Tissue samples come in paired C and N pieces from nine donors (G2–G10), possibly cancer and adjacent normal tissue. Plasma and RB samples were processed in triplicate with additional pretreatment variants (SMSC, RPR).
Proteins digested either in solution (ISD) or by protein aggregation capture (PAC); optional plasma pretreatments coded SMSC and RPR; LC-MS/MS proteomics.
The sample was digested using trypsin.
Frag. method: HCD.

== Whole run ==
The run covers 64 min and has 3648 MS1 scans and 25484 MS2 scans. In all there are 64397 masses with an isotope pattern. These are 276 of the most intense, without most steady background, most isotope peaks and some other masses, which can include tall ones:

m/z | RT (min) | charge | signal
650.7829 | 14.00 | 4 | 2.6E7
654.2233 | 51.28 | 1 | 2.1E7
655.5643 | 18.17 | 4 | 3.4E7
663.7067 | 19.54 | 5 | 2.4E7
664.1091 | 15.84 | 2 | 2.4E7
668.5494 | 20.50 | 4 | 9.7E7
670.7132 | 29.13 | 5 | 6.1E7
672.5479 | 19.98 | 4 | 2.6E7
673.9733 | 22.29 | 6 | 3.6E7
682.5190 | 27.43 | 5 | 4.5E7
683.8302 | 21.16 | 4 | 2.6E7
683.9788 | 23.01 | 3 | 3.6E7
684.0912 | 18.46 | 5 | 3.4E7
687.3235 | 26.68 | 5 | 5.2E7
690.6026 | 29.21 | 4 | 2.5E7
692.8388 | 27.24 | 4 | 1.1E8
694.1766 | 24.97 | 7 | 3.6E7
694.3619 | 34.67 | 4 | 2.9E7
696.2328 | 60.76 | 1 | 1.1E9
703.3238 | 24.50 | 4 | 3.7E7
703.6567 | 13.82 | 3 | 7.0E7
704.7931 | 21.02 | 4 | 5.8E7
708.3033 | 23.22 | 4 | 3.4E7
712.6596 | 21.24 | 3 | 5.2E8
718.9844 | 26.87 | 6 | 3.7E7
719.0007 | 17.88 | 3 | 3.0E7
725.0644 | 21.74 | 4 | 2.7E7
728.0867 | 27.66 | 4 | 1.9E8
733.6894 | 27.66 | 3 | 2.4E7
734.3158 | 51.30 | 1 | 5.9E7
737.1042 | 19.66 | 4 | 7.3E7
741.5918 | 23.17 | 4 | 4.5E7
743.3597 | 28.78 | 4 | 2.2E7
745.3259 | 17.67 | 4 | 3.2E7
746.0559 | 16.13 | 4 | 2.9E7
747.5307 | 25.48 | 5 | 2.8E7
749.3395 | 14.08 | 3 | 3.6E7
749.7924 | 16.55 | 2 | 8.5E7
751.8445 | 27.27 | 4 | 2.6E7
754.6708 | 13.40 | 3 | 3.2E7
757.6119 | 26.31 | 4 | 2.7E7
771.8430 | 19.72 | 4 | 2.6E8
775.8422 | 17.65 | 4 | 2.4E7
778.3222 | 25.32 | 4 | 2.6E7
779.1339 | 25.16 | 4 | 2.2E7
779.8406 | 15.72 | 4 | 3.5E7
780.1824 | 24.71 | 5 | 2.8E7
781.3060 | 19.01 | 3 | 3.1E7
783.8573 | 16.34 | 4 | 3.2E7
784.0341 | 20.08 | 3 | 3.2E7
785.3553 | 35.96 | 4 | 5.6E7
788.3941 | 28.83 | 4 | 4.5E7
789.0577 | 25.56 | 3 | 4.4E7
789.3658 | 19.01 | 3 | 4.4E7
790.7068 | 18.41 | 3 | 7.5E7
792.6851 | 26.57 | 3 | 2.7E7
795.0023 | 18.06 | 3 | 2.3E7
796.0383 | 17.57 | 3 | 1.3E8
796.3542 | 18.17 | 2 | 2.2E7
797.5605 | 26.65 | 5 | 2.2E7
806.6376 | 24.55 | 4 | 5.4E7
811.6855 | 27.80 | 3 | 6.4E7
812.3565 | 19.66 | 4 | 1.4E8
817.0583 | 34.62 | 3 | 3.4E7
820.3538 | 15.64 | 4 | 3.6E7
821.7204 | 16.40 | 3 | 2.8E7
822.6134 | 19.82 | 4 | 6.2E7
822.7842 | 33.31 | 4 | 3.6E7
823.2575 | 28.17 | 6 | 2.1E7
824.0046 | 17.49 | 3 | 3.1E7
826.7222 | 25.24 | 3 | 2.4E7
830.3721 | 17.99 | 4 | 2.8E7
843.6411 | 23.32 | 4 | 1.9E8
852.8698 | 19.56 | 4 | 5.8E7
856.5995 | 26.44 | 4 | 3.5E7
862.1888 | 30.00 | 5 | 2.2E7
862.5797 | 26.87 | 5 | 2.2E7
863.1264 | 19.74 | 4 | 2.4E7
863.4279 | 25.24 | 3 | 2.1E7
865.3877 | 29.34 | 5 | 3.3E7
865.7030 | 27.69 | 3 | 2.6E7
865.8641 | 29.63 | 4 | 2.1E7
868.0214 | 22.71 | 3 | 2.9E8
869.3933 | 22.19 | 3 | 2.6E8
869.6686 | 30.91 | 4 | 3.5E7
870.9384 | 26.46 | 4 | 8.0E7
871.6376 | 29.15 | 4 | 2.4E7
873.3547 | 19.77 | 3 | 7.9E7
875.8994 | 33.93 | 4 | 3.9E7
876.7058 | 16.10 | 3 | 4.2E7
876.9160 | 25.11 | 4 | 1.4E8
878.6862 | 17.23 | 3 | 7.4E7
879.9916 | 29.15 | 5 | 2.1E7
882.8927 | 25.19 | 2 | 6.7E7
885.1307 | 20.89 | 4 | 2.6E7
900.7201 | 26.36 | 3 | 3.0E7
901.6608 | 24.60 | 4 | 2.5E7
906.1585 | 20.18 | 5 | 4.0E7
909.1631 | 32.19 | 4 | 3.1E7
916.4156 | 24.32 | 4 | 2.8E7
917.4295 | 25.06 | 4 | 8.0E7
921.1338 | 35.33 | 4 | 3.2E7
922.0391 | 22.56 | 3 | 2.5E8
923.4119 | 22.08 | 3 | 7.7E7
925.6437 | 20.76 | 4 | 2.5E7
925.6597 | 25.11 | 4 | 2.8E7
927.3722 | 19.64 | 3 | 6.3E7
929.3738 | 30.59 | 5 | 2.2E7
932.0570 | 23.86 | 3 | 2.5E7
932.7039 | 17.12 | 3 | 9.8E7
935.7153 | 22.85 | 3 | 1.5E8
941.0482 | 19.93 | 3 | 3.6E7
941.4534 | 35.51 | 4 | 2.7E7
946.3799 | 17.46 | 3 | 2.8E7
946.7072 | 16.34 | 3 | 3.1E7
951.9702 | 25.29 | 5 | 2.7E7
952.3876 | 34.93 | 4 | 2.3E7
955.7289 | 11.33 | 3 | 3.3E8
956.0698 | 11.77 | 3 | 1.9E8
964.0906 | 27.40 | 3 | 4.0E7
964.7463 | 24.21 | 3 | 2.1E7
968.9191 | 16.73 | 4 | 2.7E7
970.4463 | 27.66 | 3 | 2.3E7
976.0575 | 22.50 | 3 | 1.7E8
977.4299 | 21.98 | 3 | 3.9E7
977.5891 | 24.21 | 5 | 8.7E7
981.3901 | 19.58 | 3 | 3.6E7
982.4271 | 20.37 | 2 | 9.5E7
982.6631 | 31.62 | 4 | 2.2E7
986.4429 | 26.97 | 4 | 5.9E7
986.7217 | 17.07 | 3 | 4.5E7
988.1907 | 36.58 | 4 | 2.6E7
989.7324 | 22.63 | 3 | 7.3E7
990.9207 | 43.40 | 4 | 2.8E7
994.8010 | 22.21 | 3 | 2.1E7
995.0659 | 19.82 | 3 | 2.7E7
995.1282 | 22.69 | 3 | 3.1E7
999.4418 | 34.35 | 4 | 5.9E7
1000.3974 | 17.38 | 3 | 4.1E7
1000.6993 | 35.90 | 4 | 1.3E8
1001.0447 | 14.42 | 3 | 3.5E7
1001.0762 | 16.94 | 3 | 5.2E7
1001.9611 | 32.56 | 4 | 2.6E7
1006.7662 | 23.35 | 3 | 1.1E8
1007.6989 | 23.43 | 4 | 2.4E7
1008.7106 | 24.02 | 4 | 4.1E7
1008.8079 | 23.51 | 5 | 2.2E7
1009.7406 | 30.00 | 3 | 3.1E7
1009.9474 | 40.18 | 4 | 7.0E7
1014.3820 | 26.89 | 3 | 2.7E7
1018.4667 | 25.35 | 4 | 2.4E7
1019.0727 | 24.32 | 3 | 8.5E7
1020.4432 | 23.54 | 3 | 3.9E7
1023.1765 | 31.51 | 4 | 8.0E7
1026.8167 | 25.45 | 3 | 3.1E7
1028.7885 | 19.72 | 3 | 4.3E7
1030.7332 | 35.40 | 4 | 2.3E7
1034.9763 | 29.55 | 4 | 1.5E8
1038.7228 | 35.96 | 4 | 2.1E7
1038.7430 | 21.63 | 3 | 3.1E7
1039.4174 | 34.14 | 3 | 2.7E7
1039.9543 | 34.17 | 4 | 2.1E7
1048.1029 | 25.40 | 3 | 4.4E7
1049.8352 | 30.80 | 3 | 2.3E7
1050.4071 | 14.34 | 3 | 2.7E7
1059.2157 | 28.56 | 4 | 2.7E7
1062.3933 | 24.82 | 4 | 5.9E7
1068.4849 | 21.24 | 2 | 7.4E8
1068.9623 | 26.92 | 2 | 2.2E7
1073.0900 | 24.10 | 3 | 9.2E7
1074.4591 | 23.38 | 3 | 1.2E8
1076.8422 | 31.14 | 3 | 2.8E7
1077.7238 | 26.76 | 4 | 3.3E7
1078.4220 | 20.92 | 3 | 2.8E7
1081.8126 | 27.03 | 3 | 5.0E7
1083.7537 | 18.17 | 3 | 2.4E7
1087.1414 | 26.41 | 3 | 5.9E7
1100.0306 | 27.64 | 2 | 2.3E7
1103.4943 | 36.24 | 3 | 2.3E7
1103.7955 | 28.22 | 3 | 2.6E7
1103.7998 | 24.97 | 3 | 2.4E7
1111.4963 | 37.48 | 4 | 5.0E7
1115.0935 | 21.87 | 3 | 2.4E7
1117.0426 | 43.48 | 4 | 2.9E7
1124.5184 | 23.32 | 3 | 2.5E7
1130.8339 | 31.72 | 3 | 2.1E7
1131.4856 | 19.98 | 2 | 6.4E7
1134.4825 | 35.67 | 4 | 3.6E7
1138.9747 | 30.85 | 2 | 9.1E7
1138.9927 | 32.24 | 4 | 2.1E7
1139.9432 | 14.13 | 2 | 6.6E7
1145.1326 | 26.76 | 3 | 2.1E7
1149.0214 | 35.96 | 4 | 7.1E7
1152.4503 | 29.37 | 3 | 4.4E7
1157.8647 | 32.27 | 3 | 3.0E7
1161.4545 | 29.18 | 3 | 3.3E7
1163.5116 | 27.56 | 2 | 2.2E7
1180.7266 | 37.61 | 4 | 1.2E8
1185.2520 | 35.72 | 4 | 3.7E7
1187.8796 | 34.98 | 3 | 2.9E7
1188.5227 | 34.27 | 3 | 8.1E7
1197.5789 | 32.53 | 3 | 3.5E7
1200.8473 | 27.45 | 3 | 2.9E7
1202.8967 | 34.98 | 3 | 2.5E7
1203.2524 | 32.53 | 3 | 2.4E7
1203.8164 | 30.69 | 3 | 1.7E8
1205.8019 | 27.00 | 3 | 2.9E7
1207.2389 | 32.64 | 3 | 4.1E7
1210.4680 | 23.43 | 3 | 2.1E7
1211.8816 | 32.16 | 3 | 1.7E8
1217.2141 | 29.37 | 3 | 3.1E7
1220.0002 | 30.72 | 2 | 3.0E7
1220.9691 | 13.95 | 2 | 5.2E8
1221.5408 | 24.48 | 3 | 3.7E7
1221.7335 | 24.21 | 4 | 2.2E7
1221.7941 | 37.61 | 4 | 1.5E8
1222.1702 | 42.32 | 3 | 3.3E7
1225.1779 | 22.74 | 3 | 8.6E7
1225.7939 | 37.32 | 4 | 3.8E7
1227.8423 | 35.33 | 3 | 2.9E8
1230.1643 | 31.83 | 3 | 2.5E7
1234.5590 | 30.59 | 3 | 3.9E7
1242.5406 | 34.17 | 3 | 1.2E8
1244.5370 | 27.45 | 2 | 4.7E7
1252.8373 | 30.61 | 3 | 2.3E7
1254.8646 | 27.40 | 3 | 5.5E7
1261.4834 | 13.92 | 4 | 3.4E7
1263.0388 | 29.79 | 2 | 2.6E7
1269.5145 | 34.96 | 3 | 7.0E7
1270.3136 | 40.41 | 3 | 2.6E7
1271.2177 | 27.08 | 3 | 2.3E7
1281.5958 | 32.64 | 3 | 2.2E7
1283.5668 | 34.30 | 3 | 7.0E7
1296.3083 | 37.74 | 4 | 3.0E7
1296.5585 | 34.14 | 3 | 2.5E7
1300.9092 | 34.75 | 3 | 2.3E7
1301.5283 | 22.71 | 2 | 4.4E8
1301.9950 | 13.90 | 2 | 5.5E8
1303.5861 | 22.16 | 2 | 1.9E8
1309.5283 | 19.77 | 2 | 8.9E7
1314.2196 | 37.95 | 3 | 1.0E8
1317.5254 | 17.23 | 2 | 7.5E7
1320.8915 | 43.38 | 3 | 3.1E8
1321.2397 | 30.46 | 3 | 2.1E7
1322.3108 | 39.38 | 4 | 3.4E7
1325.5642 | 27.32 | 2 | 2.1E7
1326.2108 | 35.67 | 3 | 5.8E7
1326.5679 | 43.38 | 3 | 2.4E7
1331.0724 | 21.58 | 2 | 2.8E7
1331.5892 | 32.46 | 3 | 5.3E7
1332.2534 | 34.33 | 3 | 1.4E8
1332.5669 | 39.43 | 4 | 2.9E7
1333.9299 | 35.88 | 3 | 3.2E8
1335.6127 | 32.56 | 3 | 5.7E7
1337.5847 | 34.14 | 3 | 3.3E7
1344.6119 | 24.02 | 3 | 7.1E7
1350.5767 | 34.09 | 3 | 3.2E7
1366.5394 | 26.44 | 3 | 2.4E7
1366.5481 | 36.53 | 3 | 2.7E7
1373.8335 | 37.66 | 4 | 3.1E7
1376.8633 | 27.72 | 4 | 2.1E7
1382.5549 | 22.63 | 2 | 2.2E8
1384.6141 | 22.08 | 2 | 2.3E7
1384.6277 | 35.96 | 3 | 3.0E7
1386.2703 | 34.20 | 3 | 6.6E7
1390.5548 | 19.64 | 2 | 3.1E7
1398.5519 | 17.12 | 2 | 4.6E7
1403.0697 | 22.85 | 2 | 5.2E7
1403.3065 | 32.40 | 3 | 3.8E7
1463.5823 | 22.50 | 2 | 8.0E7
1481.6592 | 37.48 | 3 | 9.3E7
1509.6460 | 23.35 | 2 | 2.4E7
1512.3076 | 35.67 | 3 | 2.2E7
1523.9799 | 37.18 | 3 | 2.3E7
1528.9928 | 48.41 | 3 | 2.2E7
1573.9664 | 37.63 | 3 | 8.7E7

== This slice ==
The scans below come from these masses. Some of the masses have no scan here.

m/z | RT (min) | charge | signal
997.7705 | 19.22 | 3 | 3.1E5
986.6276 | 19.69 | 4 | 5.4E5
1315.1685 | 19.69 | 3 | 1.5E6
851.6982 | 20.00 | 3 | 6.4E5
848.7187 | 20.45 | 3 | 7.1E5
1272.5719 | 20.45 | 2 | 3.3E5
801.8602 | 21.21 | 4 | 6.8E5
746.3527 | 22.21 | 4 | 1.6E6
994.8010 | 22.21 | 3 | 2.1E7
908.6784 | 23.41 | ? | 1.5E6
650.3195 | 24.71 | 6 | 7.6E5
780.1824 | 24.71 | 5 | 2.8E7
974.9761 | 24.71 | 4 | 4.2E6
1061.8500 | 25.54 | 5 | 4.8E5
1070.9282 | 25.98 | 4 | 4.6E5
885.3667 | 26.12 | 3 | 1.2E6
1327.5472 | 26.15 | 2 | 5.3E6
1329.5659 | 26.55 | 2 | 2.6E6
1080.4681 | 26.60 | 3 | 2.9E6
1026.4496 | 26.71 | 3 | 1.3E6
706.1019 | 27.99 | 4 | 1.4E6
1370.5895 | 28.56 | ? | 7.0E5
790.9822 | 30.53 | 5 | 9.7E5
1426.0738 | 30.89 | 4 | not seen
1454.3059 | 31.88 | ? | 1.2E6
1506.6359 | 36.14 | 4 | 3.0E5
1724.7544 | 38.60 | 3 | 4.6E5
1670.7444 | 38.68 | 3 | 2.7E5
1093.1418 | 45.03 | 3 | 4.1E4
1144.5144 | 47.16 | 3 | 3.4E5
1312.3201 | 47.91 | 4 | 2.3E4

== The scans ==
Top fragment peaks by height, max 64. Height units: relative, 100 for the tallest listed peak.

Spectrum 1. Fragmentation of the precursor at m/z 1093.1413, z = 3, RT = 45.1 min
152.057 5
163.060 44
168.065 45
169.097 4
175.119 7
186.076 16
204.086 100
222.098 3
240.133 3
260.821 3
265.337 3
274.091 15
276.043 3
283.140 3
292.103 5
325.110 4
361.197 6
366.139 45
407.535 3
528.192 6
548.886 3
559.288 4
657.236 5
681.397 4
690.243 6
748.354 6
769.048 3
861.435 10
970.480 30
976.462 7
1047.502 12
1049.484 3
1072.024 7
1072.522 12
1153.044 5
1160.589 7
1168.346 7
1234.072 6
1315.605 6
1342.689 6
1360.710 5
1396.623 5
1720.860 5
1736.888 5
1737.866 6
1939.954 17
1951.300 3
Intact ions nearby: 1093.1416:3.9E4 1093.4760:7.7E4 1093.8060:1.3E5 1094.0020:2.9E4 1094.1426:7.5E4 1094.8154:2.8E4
Assigned peaks:
  175.119 y1 +R
  361.197 y2 +W
  748.354 y5 +C[Carbamidomethyl]NL
  861.435 y6 +I
  976.462 y7 +D
  1047.502 y8 +A
  1160.589 y9 +L
  1360.710 y11 +SL
  1342.689 y11-H2O
  559.288 b5-H2O
  168.065 HexNAc-2H2O oxonium
  186.076 HexNAc-H2O oxonium
  204.086 HexNAc oxonium
  366.139 HexHexNAc oxonium
  528.192 Hex2HexNAc oxonium
  970.480 Y1 2+
  1072.024 Y2 2+
  1153.044 Y3 2+
  1234.072 Y4 2+
  1736.888 Y0
  1939.954 Y1
  1072.522 Y2 2+ M+1
Assignment: VNYSLLADIC[Carbamidomethyl]NLWR with an N-glycan of about 1541 Da, composition not settled, 0.90

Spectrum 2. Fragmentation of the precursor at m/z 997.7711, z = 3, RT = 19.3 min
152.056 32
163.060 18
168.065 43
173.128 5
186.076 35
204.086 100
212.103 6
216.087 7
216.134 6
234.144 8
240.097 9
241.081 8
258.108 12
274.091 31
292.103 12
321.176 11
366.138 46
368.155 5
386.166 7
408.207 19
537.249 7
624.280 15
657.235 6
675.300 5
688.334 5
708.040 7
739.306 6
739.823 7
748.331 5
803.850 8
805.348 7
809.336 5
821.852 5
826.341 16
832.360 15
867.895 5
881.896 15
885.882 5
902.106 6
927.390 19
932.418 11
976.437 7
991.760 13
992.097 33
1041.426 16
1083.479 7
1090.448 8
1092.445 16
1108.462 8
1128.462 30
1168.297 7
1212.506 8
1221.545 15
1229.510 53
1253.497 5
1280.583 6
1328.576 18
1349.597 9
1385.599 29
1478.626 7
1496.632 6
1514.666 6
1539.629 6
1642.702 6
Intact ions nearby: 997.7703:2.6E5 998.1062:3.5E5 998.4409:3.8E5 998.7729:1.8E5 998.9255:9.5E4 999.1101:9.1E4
Assigned peaks:
  234.144 y2 +SK
  321.176 y3 +S
  408.207 y4 +S
  537.249 y5 +E
  624.280 y6 +S
  739.306 y7 +D
  826.341 y8 +S
  927.390 y9 +T
  1041.426 y10 +N
  1128.462 y11 +S
  1229.510 y12 +T
  1328.576 y13 +V
  1385.599 y14 +G
  1642.702 y16 +EQ
  821.852 y16 2+
  885.882 y17 2+ +Q
  216.134 b2 +SK
  805.348 b7
  1108.462 b10 +ESS
  1221.545 b11 +I
  1349.597 b12 +Q
  675.300 b12 2+
  1478.626 b13 +E
  739.823 b13 2+
  803.850 b14 2+ +Q
  832.360 b15 2+ +G
  881.896 b16 2+ +V
  932.418 b17 2+ +T
  1083.479 b20 2+ +SNT
  1496.632 y15-NH3
  748.331 y15-H2O 2+
  1090.448 b10-H2O
  976.437 p-CH4SO 3+
  991.760 p-H2O 3+
  992.097 p-NH3 3+
  240.097 int(QE-H2O)
  258.108 int(QE)
  368.155 int(QEQ-H2O)
  386.166 int(QEQ)
Assignment: SKENM[Oxidation]AQESSIQEQGVTSNTSDSESSSK, 0.99

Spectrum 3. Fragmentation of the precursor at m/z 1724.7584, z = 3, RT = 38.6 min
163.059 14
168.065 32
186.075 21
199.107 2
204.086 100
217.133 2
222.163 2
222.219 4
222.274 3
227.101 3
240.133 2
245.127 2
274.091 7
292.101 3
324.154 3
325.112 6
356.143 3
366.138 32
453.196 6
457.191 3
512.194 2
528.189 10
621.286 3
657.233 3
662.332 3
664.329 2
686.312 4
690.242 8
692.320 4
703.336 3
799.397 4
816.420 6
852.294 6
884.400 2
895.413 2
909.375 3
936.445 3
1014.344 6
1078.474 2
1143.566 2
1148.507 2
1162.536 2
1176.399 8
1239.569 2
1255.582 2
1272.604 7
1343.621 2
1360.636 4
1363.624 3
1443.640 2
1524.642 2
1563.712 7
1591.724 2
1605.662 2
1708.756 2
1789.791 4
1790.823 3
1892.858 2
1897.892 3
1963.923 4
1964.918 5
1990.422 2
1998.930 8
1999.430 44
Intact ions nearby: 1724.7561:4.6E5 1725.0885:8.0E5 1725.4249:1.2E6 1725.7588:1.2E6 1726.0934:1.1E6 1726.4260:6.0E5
Assigned peaks: no ion series assigned
Assignment: unknown

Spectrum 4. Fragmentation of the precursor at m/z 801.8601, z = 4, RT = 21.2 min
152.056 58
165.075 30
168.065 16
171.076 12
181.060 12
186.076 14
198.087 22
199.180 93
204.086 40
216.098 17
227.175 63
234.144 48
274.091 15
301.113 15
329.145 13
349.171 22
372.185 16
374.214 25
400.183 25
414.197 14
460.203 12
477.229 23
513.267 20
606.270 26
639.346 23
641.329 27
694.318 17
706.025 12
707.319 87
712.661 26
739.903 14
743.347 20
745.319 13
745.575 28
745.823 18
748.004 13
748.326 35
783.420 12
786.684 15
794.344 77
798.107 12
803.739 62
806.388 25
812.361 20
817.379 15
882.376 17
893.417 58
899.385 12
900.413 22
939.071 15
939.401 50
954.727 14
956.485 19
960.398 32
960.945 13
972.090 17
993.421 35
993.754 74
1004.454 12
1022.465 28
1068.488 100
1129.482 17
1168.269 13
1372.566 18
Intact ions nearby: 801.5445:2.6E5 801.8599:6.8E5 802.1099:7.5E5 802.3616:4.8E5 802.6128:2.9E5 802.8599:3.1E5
Assigned peaks:
  374.214 y3 +AQR
  817.379 y7
  882.376 y22 3+
  960.398 y24 3+ +SM[Oxidation]
  993.421 y25 3+ +V
  745.319 y25 4+
  227.175 b2 +LL
  900.413 y8-CH4SO
  199.180 a2
  329.145 int(AQE)
  745.575 y25 4+ M+1
  745.823 y25 4+ M+2
  993.754 y25 3+ M+1
Assignment: LLVSM[Oxidation]C[Carbamidomethyl]QGNRDENQSINHQM[Oxidation]AQEDAQR, 0.60 / something else, 0.40

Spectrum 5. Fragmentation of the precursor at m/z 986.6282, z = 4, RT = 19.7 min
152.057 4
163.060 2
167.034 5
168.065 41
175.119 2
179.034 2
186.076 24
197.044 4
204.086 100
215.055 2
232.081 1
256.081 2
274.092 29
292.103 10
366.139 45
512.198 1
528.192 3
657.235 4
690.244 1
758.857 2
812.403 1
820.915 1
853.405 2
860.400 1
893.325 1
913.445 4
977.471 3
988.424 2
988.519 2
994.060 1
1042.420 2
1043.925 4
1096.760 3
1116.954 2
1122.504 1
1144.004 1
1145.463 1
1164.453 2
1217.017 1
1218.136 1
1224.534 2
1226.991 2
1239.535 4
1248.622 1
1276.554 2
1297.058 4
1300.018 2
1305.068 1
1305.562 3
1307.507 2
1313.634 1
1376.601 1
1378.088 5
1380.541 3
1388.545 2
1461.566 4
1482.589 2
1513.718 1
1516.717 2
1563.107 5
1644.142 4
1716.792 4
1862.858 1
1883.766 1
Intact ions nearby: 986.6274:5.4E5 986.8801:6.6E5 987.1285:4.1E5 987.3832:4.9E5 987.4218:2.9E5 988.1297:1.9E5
Assigned peaks:
  175.119 y1 +R
  853.405 y7
  1239.535 y10 +PEC[Carbamidomethyl]
  168.065 HexNAc-2H2O oxonium
  186.076 HexNAc-H2O oxonium
  204.086 HexNAc oxonium
  274.092 NeuAc-H2O oxonium
  292.103 NeuAc oxonium
  366.139 HexHexNAc oxonium
  512.198 HexHexNAcFuc oxonium
  528.192 Hex2HexNAc oxonium
  657.235 HexHexNAcNeuAc oxonium
  1043.925 Y1 2+
  1116.954 Y1+Fuc 2+
  1145.463 Y2 2+
  1307.507 Y4 2+
  1388.545 Y5 2+
  1883.766 Y0
Assignment: GPN[Glycan:HexNAc4Hex5Fuc1NeuAc1]C[Carbamidomethyl]SEPEC[Carbamidomethyl]PGNC[Carbamidomethyl]HLR, 0.90

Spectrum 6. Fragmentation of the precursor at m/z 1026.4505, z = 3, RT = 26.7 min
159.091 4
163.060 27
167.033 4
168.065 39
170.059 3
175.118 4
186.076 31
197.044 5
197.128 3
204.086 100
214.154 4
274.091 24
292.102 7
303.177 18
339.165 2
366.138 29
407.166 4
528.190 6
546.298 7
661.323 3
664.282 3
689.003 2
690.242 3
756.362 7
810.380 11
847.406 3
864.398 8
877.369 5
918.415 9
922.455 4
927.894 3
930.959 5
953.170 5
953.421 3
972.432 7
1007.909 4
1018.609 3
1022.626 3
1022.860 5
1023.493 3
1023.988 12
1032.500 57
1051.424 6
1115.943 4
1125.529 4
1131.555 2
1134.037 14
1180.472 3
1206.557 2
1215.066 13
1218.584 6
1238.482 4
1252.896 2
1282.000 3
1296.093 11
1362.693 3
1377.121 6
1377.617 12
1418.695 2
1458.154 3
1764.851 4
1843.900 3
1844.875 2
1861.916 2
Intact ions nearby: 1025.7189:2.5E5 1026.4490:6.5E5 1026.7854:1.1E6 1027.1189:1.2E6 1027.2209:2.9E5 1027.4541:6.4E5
Assigned peaks:
  175.118 y1 +R
  303.177 y2 +Q
  546.298 y4 +KD
  661.323 y5 +D
  847.406 y6 +W
  1131.555 y9 +GNL
  1218.584 y10 +S
  1418.695 y12 +SI
  810.380 y14 2+ +NS
  339.165 b3-NH3
  214.154 a2
  168.065 HexNAc-2H2O oxonium
  186.076 HexNAc-H2O oxonium
  204.086 HexNAc oxonium
  366.138 HexHexNAc oxonium
  528.190 Hex2HexNAc oxonium
  756.362 Y2 3+
  864.398 Y4 3+
  918.415 Y5 3+
  930.959 Y0 2+
  1032.500 Y1 2+
  1134.037 Y2 2+
  1215.066 Y3 2+
  1296.093 Y4 2+
  1377.121 Y5 2+
  159.091 imm W
  1377.617 Y5 2+ M+1
Assignment: QINSSISGNLWDKDQR with an N-glycan of about 1216 Da, composition not settled, 0.90

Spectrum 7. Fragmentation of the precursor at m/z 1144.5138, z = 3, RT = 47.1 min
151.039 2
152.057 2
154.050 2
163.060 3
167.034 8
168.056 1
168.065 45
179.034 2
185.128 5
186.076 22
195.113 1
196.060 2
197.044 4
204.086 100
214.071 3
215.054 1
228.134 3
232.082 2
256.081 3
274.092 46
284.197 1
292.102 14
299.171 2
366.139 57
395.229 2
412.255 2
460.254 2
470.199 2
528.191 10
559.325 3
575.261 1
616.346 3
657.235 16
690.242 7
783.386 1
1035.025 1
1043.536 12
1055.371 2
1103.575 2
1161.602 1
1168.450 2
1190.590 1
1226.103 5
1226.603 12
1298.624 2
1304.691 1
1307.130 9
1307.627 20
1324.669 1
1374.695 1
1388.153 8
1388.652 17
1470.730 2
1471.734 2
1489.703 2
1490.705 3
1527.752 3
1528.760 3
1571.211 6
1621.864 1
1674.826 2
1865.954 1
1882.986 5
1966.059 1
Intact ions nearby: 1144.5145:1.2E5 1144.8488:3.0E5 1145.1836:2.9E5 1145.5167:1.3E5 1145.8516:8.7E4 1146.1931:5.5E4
Assigned peaks:
  395.229 y3 +FTK
  1324.669 y12
  1471.734 y13 +F
  185.128 b2 +IA
  284.197 b3 +V
  412.255 b4 +Q
  559.325 b5 +F
  616.346 b6 +G
  1190.590 b11
  168.065 HexNAc-2H2O oxonium
  186.076 HexNAc-H2O oxonium
  204.086 HexNAc oxonium
  274.092 NeuAc-H2O oxonium
  292.102 NeuAc oxonium
  366.139 HexHexNAc oxonium
  528.191 Hex2HexNAc oxonium
  657.235 HexHexNAcNeuAc oxonium
  1043.536 Y1 2+
  1226.103 Y3 2+
  1307.130 Y4 2+
  1388.153 Y5 2+
  1882.986 Y0
  228.134 int(VQ)
  299.171 int(AVQ)
  575.261 int(PGFSW)
  1226.603 Y3 2+ M+1
  1307.627 Y4 2+ M+1
  1388.652 Y5 2+ M+1
Assignment: IAVQFGPGFSWIAN[Glycan:HexNAc3Hex4NeuAc1]FTK, 0.90

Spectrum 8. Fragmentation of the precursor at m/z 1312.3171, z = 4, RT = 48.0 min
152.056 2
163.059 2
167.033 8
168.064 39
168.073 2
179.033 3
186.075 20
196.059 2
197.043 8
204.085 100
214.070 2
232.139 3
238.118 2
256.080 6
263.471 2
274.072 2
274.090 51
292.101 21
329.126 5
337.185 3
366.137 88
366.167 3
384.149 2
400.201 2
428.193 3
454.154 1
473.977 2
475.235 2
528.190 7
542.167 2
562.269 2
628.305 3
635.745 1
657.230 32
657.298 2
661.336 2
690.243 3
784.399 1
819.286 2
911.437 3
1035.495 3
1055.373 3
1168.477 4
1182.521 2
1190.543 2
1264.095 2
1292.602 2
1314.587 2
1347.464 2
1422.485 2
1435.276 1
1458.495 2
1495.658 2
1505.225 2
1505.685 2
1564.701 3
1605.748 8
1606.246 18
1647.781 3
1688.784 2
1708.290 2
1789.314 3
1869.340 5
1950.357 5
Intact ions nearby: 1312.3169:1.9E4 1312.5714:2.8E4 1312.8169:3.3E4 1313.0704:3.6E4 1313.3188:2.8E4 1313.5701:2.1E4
Assigned peaks:
  232.139 y2 +GR
  475.235 y4 +GW
  562.269 y5 +S
  661.336 y6 +V
  1035.495 y9 +TC[Carbamidomethyl]I
  1190.543 y20 2+
  628.305 b6
  911.437 b8 +PW
  168.064 HexNAc-2H2O oxonium
  186.075 HexNAc-H2O oxonium
  204.085 HexNAc oxonium
  366.137 HexHexNAc oxonium
  528.190 Hex2HexNAc oxonium
  1605.748 Y1 2+
  1869.340 Y4 2+
  1950.357 Y5 2+
  329.126 int(PAC[Carbamidomethyl])
  428.193 int(PAC[Carbamidomethyl]V)
  1606.246 Y1 2+ M+1
Assignment: SIPAC[Carbamidomethyl]VPWSPYLFQPNDTC[Carbamidomethyl]IVSGWGR with an N-glycan of about 2239 Da, composition not settled, 0.90

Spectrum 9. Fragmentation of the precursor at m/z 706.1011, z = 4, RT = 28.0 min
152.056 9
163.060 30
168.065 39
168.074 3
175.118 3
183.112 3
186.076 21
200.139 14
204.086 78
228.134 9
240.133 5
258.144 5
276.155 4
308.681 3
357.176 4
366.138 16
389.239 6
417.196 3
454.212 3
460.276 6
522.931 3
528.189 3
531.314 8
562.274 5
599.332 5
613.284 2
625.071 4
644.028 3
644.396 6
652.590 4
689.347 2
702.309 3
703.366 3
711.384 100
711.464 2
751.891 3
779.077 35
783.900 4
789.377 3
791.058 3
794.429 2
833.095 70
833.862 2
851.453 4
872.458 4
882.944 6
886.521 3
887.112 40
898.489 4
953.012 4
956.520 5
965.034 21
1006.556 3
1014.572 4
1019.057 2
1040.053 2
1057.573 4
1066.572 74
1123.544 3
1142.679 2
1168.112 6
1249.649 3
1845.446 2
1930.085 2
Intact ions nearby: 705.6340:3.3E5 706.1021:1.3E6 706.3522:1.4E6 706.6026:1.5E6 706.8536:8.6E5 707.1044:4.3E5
Assigned peaks:
  276.155 y2 +EK
  389.239 y3 +L
  460.276 y4 +A
  531.314 y5 +A
  644.396 y6 +L
  886.521 y8 +EI
  1014.572 y9 +Q
  1142.679 y10 +K
  228.134 b2 +NL
  357.176 b3 +E
  258.144 y2-H2O
  200.139 a2
  168.065 HexNAc-2H2O oxonium
  186.076 HexNAc-H2O oxonium
  204.086 HexNAc oxonium
  366.138 HexHexNAc oxonium
  528.189 Hex2HexNAc oxonium
  625.071 Y3 4+
  711.384 Y1 3+
  779.077 Y2 3+
  833.095 Y3 3+
  887.112 Y4 3+
  965.034 Y0 2+
  1066.572 Y1 2+
  1168.112 Y2 2+
Assignment: NLEKN[Glycan:HexNAc2Hex3]STKQEILAALEK, 0.90

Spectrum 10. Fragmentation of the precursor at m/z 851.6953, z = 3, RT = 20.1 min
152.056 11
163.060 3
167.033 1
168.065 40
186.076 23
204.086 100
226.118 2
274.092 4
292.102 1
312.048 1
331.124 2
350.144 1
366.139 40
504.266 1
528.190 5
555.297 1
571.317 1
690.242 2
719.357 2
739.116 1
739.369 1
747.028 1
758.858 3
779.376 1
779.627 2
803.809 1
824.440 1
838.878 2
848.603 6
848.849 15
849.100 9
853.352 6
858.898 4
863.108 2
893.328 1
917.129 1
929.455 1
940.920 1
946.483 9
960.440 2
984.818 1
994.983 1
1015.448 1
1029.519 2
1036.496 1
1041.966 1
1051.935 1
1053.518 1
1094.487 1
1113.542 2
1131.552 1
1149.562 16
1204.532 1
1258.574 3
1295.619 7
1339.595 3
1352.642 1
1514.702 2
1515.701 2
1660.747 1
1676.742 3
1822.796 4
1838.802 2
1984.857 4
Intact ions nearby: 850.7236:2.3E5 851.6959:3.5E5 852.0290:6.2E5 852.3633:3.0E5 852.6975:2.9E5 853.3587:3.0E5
Assigned peaks:
  504.266 y4
  719.357 y6 +SQ
  168.065 HexNAc-2H2O oxonium
  186.076 HexNAc-H2O oxonium
  204.086 HexNAc oxonium
  366.139 HexHexNAc oxonium
  528.190 Hex2HexNAc oxonium
  838.878 Y4 2+
  946.483 Y0
  1149.562 Y1
  1295.619 Y1+Fuc
  1352.642 Y2
  1514.702 Y3
  1676.742 Y4
  1838.802 Y5
  331.124 int(SQD)
  1515.701 Y3 M+1
Assignment: NISQDLEK with an N-glycan of about 1607 Da, composition not settled, 0.90

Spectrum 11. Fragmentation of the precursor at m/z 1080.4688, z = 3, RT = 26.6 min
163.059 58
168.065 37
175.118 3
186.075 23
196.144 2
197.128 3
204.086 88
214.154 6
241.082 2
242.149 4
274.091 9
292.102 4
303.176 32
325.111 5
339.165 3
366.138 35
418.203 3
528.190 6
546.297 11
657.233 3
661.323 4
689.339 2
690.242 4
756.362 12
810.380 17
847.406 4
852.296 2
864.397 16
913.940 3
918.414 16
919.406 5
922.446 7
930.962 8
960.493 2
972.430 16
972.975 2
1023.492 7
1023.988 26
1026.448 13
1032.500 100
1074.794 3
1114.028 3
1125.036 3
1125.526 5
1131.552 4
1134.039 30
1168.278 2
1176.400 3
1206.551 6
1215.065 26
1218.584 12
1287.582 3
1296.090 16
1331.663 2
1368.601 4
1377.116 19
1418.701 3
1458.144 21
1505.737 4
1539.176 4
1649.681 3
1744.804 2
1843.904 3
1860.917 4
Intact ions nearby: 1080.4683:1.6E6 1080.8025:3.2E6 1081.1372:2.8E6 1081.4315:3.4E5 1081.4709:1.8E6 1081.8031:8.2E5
Assigned peaks:
  175.118 y1 +R
  303.176 y2 +Q
  418.203 y3 +D
  546.297 y4 +K
  661.323 y5 +D
  847.406 y6 +W
  960.493 y7 +L
  1131.552 y9 +GN
  1218.584 y10 +S
  1331.663 y11 +I
  1418.701 y12 +S
  1505.737 y13 +S
  810.380 y14 2+ +N
  242.149 b2 +QI
  339.165 b3-NH3
  214.154 a2
  168.065 HexNAc-2H2O oxonium
  186.075 HexNAc-H2O oxonium
  204.086 HexNAc oxonium
  366.138 HexHexNAc oxonium
  528.190 Hex2HexNAc oxonium
  756.362 Y2 3+
  864.397 Y4 3+
  918.414 Y5 3+
  930.962 Y0 2+
  1032.500 Y1 2+
  1134.039 Y2 2+
  1215.065 Y3 2+
  1296.090 Y4 2+
  1377.116 Y5 2+
  1860.917 Y0
Assignment: QINSSISGNLWDKDQR with an N-glycan of about 1378 Da, composition not settled, 0.90

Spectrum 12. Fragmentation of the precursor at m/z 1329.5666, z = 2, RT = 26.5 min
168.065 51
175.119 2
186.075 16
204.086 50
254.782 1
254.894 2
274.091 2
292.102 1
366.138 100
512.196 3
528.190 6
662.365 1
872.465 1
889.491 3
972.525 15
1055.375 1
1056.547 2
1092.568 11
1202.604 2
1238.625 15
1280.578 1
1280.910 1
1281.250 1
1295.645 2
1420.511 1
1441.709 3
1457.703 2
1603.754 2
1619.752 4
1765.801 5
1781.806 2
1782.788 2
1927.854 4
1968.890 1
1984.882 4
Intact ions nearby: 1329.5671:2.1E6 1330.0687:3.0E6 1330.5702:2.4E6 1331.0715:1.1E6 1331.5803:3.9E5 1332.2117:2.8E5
Assigned peaks:
  175.119 y1 +R
  662.365 y6
  168.065 HexNAc-2H2O oxonium
  186.075 HexNAc-H2O oxonium
  204.086 HexNAc oxonium
  366.138 HexHexNAc oxonium
  512.196 HexHexNAcFuc oxonium
  528.190 Hex2HexNAc oxonium
  889.491 Y0
  1092.568 Y1
  1238.625 Y1+Fuc
  1295.645 Y2
  1441.709 Y2+Fuc
  1457.703 Y3
  1619.752 Y4
  1781.806 Y5
Assignment: NISVMLGR, glycosylated (about 1769 Da of glycan, composition uncertain), 0.90

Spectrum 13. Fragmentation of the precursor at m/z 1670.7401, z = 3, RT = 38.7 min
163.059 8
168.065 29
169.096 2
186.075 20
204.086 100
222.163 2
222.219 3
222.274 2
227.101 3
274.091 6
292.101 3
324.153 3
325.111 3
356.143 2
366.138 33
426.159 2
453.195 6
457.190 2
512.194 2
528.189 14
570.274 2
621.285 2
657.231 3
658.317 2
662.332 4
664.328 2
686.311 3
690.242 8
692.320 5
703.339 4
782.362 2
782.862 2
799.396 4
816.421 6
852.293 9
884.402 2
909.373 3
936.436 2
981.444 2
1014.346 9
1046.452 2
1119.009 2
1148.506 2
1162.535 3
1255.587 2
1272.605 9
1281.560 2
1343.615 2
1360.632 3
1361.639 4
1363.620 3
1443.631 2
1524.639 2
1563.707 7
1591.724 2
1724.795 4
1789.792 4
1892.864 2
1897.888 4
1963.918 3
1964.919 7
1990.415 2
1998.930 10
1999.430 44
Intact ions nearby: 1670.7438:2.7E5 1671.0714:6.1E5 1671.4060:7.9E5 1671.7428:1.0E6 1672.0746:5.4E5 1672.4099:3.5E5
Assigned peaks: no ion series assigned
Assignment: no peptide assigned

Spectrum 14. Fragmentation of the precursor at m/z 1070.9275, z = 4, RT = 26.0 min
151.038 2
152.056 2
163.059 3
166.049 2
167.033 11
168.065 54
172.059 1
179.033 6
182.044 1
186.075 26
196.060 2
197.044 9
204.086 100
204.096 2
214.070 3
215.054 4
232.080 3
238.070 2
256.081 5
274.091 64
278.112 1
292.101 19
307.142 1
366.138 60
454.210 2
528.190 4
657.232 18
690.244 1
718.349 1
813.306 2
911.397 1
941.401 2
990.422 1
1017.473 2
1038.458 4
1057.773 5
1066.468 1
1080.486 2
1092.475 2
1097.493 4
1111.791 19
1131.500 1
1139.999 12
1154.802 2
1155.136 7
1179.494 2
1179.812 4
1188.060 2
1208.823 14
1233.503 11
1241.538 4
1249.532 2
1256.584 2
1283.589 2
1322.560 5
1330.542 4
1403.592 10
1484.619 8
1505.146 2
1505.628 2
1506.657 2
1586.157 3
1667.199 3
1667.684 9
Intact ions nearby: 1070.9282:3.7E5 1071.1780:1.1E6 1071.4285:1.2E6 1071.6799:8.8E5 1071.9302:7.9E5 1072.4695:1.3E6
Assigned peaks:
  307.142 y2 +C[Carbamidomethyl]K
  454.210 y3 +F
  813.306 y6 +DED
  941.401 y7 +K
  1256.584 y10 +TTL
  168.065 HexNAc-2H2O oxonium
  186.075 HexNAc-H2O oxonium
  204.086 HexNAc oxonium
  274.091 NeuAc-H2O oxonium
  292.101 NeuAc oxonium
  366.138 HexHexNAc oxonium
  528.190 Hex2HexNAc oxonium
  657.232 HexHexNAcNeuAc oxonium
  1038.458 Y0 2+
  1139.999 Y1 2+
  1241.538 Y2 2+
  1322.560 Y3 2+
  1403.592 Y4 2+
  1484.619 Y5 2+
Assignment: KC[Carbamidomethyl]GN[Glycan:HexNAc4Hex5NeuAc2]C[Carbamidomethyl]SLTTLKDEDFC[Carbamidomethyl]K, 0.90

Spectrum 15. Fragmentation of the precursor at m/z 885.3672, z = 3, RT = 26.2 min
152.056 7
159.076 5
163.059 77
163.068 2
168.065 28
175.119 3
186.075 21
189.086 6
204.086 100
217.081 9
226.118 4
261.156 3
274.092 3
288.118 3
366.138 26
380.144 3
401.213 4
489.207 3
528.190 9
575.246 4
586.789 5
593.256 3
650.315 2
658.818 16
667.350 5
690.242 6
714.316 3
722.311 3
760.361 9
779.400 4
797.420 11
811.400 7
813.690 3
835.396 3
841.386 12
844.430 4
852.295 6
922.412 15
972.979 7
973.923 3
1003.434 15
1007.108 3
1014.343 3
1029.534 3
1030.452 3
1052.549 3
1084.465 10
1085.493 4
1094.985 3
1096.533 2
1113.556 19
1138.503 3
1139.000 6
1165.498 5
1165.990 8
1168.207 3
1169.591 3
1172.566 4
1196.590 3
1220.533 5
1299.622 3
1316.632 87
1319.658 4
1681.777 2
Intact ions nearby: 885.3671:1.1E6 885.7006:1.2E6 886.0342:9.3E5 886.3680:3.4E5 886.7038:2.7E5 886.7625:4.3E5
Assigned peaks:
  261.156 y2 +NK
  159.076 b2 +SA
  288.118 b3 +E
  593.256 b6 +GTF
  575.246 b6-H2O
  722.311 b7-H2O
  835.396 b8-H2O
  168.065 HexNAc-2H2O oxonium
  186.075 HexNAc-H2O oxonium
  204.086 HexNAc oxonium
  366.138 HexHexNAc oxonium
  528.190 Hex2HexNAc oxonium
  658.818 Y1 2+
  760.361 Y2 2+
  841.386 Y3 2+
  922.412 Y4 2+
  1003.434 Y5 2+
  1113.556 Y0
  1316.632 Y1
  1681.777 Y3
Assignment: SAEGTFFINK carrying about 1541 Da of N-glycan of unsettled composition, 0.90

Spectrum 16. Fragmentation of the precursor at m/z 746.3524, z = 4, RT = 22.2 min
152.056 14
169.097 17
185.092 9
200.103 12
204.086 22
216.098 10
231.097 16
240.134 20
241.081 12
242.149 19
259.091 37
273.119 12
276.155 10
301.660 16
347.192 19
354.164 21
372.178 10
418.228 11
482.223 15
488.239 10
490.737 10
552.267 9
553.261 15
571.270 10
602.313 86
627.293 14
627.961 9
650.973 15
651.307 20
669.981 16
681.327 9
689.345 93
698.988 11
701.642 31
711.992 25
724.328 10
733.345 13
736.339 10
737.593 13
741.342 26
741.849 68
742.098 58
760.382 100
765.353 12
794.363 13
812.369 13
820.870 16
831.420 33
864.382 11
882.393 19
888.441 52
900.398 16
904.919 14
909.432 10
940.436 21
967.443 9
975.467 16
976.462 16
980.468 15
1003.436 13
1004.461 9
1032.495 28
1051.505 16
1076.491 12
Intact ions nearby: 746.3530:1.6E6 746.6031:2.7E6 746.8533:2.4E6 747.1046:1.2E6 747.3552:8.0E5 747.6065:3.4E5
Assigned peaks:
  276.155 y2 +EK
  347.192 y3 +A
  418.228 y4 +A
  602.313 y6 +PS
  301.660 y6 2+
  689.345 y7 +S
  760.382 y8 +A
  831.420 y9 +A
  888.441 y10 +G
  975.467 y11 +S
  488.239 y11 2+
  1032.495 y12 +G
  552.267 y13 2+ +A
  259.091 b2 +EE
  372.178 b3 +L
  571.270 b5 +QA
  900.398 b9
  820.870 b16 2+
  904.919 b18 2+ +PA
  940.436 b19 2+ +A
  1004.461 b21 2+ +AG
  1076.491 b23 2+ +SG
  241.081 b2-H2O
  354.164 b3-H2O
  482.223 b4-H2O
  553.261 b5-H2O
  724.328 b7-H2O
  882.393 b9-H2O
  967.443 b20-NH3 2+
  231.097 a2
  741.849 p-H2O 4+
  742.098 p-NH3 4+
  169.097 int(AP)
  185.092 int(SP)
  200.103 int(QA)
  216.098 int(GSA)
  240.134 int(APA)
  242.149 int(LQ)
  273.119 int(AGSG)
  976.462 y11 M+1
Assignment: EELQANGSAPAADKEEPAAAGSGAASPSAAEK, 0.99

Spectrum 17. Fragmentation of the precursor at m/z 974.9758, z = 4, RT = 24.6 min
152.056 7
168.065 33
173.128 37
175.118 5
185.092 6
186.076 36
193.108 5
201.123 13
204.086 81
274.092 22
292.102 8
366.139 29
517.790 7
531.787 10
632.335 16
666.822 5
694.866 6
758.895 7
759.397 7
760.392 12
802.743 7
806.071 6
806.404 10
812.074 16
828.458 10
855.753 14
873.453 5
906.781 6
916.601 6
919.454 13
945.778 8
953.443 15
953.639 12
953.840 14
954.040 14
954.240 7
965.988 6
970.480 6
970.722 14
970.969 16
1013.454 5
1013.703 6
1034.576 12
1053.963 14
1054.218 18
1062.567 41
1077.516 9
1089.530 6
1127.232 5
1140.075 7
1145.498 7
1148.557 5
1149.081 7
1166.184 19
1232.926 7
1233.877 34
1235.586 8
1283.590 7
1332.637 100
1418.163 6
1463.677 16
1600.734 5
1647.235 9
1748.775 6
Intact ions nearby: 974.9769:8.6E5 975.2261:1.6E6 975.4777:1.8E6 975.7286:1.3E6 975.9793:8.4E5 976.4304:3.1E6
Assigned peaks:
  175.118 y1 +R
  632.335 y6
  760.392 y7 +Q
  1077.516 y10 +STE
  1148.557 y11 +A
  1235.586 y12 +S
  1332.637 y13 +P
  666.822 y13 2+
  1463.677 y14 +M
  1600.734 y15 +H
  1418.163 y27 2+
  945.778 y27 3+
  1232.926 y35 3+
  201.123 b2 +TV
  828.458 b8
  1062.567 b10 +PH
  531.787 b10 2+
  694.866 b14 2+
  758.895 b15 2+ +Q
  873.453 b17 2+ +TQ
  1149.081 b22 2+
  812.074 b23 3+ +H
  855.753 b24 3+ +M
  965.988 b19-NH3 2+
  1140.075 b22-H2O 2+
  173.128 a2
  1034.576 a10
  970.480 p-H2O 4+
  970.722 p-NH3 4+
  185.092 int(PS)
  759.397 b15 2+ M+1
  970.969 p-NH3 4+ M+1
Assignment: TVATTRPTPHPTGAQTQTTFTTHMPSASTEQPTATSR, 0.90

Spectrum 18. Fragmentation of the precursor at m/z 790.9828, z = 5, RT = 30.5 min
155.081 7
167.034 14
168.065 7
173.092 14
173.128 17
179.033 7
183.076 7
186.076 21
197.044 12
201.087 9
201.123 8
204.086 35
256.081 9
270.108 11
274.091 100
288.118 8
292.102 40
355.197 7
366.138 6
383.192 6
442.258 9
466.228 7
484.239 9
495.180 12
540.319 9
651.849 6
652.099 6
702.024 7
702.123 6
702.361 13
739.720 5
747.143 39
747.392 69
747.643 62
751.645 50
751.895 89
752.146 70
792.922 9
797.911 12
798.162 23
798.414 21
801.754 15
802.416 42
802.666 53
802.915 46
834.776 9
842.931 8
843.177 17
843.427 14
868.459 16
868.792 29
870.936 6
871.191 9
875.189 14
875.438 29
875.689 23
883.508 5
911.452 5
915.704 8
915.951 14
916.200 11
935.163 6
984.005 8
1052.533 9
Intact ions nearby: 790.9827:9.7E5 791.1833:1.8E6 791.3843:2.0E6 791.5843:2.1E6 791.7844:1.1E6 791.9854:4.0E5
Assigned peaks: no ion series assigned
Assignment: not identified

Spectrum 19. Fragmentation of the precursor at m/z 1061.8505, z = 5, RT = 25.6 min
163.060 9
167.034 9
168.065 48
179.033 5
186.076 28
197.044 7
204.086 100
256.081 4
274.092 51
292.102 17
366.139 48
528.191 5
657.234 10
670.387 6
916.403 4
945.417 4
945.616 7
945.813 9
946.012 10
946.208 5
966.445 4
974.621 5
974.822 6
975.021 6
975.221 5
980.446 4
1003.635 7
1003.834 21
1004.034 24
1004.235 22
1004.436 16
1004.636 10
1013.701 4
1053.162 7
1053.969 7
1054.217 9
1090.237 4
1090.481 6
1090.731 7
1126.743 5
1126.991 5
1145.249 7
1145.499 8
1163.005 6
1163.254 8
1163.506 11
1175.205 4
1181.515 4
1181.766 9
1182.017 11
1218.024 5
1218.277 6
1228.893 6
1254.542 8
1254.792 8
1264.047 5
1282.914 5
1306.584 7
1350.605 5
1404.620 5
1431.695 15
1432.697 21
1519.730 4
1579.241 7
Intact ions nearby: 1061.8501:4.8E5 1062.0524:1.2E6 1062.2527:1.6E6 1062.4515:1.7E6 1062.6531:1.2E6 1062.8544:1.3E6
Assigned peaks: no ion series assigned
Assignment: unassigned

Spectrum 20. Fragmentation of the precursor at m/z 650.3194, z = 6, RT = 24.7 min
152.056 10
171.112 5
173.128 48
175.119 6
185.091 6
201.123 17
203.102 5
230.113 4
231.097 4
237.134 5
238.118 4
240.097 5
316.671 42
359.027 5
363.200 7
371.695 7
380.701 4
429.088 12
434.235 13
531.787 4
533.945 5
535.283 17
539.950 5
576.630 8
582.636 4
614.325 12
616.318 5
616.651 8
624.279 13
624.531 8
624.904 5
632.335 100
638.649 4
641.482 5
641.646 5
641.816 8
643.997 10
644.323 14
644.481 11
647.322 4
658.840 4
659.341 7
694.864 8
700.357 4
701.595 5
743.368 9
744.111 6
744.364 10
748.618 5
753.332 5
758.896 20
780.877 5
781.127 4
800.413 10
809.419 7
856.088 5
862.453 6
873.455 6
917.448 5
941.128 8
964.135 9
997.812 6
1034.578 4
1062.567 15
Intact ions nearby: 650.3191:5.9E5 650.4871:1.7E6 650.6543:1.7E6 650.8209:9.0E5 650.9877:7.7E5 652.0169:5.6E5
The same neutral mass as scan 17, in a different charge state and at about the same time. Shared peaks include scan 17's b2, b10, b10 2+, b14 2+, b15 2+, b17 2+, y1 and y6.
Assigned peaks:
  175.119 y1 +R
  363.200 y3 +TS
  434.235 y4 +A
  535.283 y5 +T
  632.335 y6 +P
  316.671 y6 2+
  380.701 y7 2+ +Q
  201.123 b2 +TV
  1062.567 b10
  531.787 b10 2+
  694.864 b14 2+
  758.896 b15 2+ +Q
  809.419 b16 2+ +T
  539.950 b16 3+
  873.455 b17 2+ +Q
  582.636 b17 3+
  616.318 b18 3+ +T
  614.325 y6-H2O
  743.368 y7-NH3
  371.695 y7-H2O 2+
  800.413 b16-H2O 2+
  173.128 a2
  1034.578 a10
  647.322 p-H2O 6+
  171.112 int(VA)
  185.091 int(PS)
  203.102 int(TT)
  230.113 int(QT)
  231.097 int(TE)
  616.651 b18 3+ M+1
Assignment: TVATTRPTPHPTGAQTQTTFTTHMPSASTEQPTATSR, 0.90

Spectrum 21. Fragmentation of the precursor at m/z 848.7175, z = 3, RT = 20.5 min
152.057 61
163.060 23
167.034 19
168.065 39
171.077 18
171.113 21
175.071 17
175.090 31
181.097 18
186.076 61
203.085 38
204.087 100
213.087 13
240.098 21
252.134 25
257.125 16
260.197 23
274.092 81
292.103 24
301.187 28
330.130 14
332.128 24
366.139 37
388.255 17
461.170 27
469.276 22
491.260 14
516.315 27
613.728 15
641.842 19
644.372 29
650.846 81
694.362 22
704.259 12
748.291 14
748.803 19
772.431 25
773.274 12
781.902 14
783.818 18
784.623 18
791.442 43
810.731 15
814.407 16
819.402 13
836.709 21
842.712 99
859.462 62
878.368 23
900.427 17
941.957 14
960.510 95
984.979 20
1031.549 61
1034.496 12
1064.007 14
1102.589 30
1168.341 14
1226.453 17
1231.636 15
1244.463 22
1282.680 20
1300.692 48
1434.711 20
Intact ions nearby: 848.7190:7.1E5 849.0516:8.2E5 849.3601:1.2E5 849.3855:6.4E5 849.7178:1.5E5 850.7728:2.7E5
Assigned peaks:
  260.197 y2 +LK
  388.255 y3 +Q
  516.315 y4 +Q
  644.372 y5 +Q
  772.431 y6 +Q
  859.462 y7 +S
  960.510 y8 +T
  1031.549 y9 +A
  1102.589 y10 +A
  1300.692 y12 +PT
  650.846 y12 2+
  694.362 y13 2+ +S
  203.085 b2 +MA
  332.128 b3 +E
  461.170 b4 +E
  1244.463 b13
  1282.680 y12-H2O
  641.842 y12-H2O 2+
  704.259 b7-H2O
  1226.453 b13-H2O
  175.090 a2
  842.712 p-H2O 3+
  175.071 int(SS)
  257.125 int(QQ)
  330.130 int(AEE)
Assignment: MAEESSSSSSSSSPTAATSQQQQLK, 0.99

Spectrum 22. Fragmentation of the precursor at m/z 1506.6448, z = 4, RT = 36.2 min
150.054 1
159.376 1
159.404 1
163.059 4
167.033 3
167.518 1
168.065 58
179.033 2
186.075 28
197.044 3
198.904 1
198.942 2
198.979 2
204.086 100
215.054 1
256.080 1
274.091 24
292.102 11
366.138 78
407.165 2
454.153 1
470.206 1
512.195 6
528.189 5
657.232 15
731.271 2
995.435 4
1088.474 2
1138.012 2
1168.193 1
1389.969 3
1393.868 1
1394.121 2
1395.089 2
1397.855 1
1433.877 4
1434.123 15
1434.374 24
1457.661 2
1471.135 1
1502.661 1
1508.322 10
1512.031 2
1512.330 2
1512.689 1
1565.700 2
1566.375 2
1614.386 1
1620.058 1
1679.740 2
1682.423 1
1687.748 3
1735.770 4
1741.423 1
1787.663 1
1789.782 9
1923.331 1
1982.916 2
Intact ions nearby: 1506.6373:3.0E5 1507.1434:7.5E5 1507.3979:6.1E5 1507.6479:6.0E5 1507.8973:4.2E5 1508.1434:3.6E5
Assigned peaks: no ion series assigned
Assignment: unassigned

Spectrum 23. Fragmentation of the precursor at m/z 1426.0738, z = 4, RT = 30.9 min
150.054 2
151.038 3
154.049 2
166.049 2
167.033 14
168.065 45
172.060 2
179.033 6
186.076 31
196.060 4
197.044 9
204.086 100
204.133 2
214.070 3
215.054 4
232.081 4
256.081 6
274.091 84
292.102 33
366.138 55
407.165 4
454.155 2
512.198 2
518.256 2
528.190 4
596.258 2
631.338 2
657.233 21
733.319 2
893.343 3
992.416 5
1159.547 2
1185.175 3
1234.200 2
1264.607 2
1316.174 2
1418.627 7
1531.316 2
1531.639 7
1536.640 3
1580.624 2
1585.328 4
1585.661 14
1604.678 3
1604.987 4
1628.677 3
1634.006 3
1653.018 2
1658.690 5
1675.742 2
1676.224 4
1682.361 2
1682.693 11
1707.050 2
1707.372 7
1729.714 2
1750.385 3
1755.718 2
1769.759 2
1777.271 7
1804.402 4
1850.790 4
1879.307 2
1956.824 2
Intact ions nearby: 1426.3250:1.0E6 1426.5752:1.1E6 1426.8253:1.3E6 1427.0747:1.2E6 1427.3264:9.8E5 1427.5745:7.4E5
Assigned peaks: no ion series assigned
Assignment: unidentified

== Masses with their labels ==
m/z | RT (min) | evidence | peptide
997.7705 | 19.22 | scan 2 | SKENM[Oxidation]AQESSIQEQGVTSNTSDSESSSK
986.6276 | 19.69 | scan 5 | GPN[Glycan:HexNAc4Hex5Fuc1NeuAc1]C[Carbamidomethyl]SEPEC[Carbamidomethyl]PGNC[Carbamidomethyl]HLR
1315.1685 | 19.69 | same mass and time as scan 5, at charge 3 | GPN[Glycan:HexNAc4Hex5Fuc1NeuAc1]C[Carbamidomethyl]SEPEC[Carbamidomethyl]PGNC[Carbamidomethyl]HLR
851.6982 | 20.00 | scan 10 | NISQDLEK carrying about 1607 Da of N-glycan of unsettled composition
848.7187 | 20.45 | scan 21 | MAEESSSSSSSSSPTAATSQQQQLK
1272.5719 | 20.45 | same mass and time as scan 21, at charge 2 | MAEESSSSSSSSSPTAATSQQQQLK
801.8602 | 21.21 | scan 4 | LLVSM[Oxidation]C[Carbamidomethyl]QGNRDENQSINHQM[Oxidation]AQEDAQR (uncertain)
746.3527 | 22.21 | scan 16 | EELQANGSAPAADKEEPAAAGSGAASPSAAEK
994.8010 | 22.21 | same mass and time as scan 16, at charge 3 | EELQANGSAPAADKEEPAAAGSGAASPSAAEK
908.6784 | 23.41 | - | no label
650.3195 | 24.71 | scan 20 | TVATTRPTPHPTGAQTQTTFTTHMPSASTEQPTATSR
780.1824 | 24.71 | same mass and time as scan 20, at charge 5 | TVATTRPTPHPTGAQTQTTFTTHMPSASTEQPTATSR
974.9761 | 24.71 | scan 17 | TVATTRPTPHPTGAQTQTTFTTHMPSASTEQPTATSR
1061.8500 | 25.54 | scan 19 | no label
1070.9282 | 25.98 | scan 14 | KC[Carbamidomethyl]GN[Glycan:HexNAc4Hex5NeuAc2]C[Carbamidomethyl]SLTTLKDEDFC[Carbamidomethyl]K
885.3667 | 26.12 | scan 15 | SAEGTFFINK carrying about 1541 Da of N-glycan of unsettled composition
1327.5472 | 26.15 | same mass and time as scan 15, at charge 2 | SAEGTFFINK with an N-glycan of about 1541 Da, composition not settled
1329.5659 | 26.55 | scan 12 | NISVMLGR with an N-glycan of about 1769 Da, composition not settled
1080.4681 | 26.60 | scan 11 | QINSSISGNLWDKDQR with an N-glycan of about 1378 Da, composition not settled
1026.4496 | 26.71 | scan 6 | QINSSISGNLWDKDQR, glycosylated (about 1216 Da of glycan, composition uncertain)
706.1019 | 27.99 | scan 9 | NLEKN[Glycan:HexNAc2Hex3]STKQEILAALEK
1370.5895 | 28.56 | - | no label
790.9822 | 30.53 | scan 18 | no label
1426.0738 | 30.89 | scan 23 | no label
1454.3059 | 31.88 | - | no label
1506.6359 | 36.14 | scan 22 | no label
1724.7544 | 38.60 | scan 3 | no label
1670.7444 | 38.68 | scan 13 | no label
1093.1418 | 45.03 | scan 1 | VNYSLLADIC[Carbamidomethyl]NLWR with an N-glycan of about 1541 Da, composition not settled
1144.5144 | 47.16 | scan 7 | IAVQFGPGFSWIAN[Glycan:HexNAc3Hex4NeuAc1]FTK
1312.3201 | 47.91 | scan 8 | SIPAC[Carbamidomethyl]VPWSPYLFQPNDTC[Carbamidomethyl]IVSGWGR carrying about 2239 Da of N-glycan of unsettled composition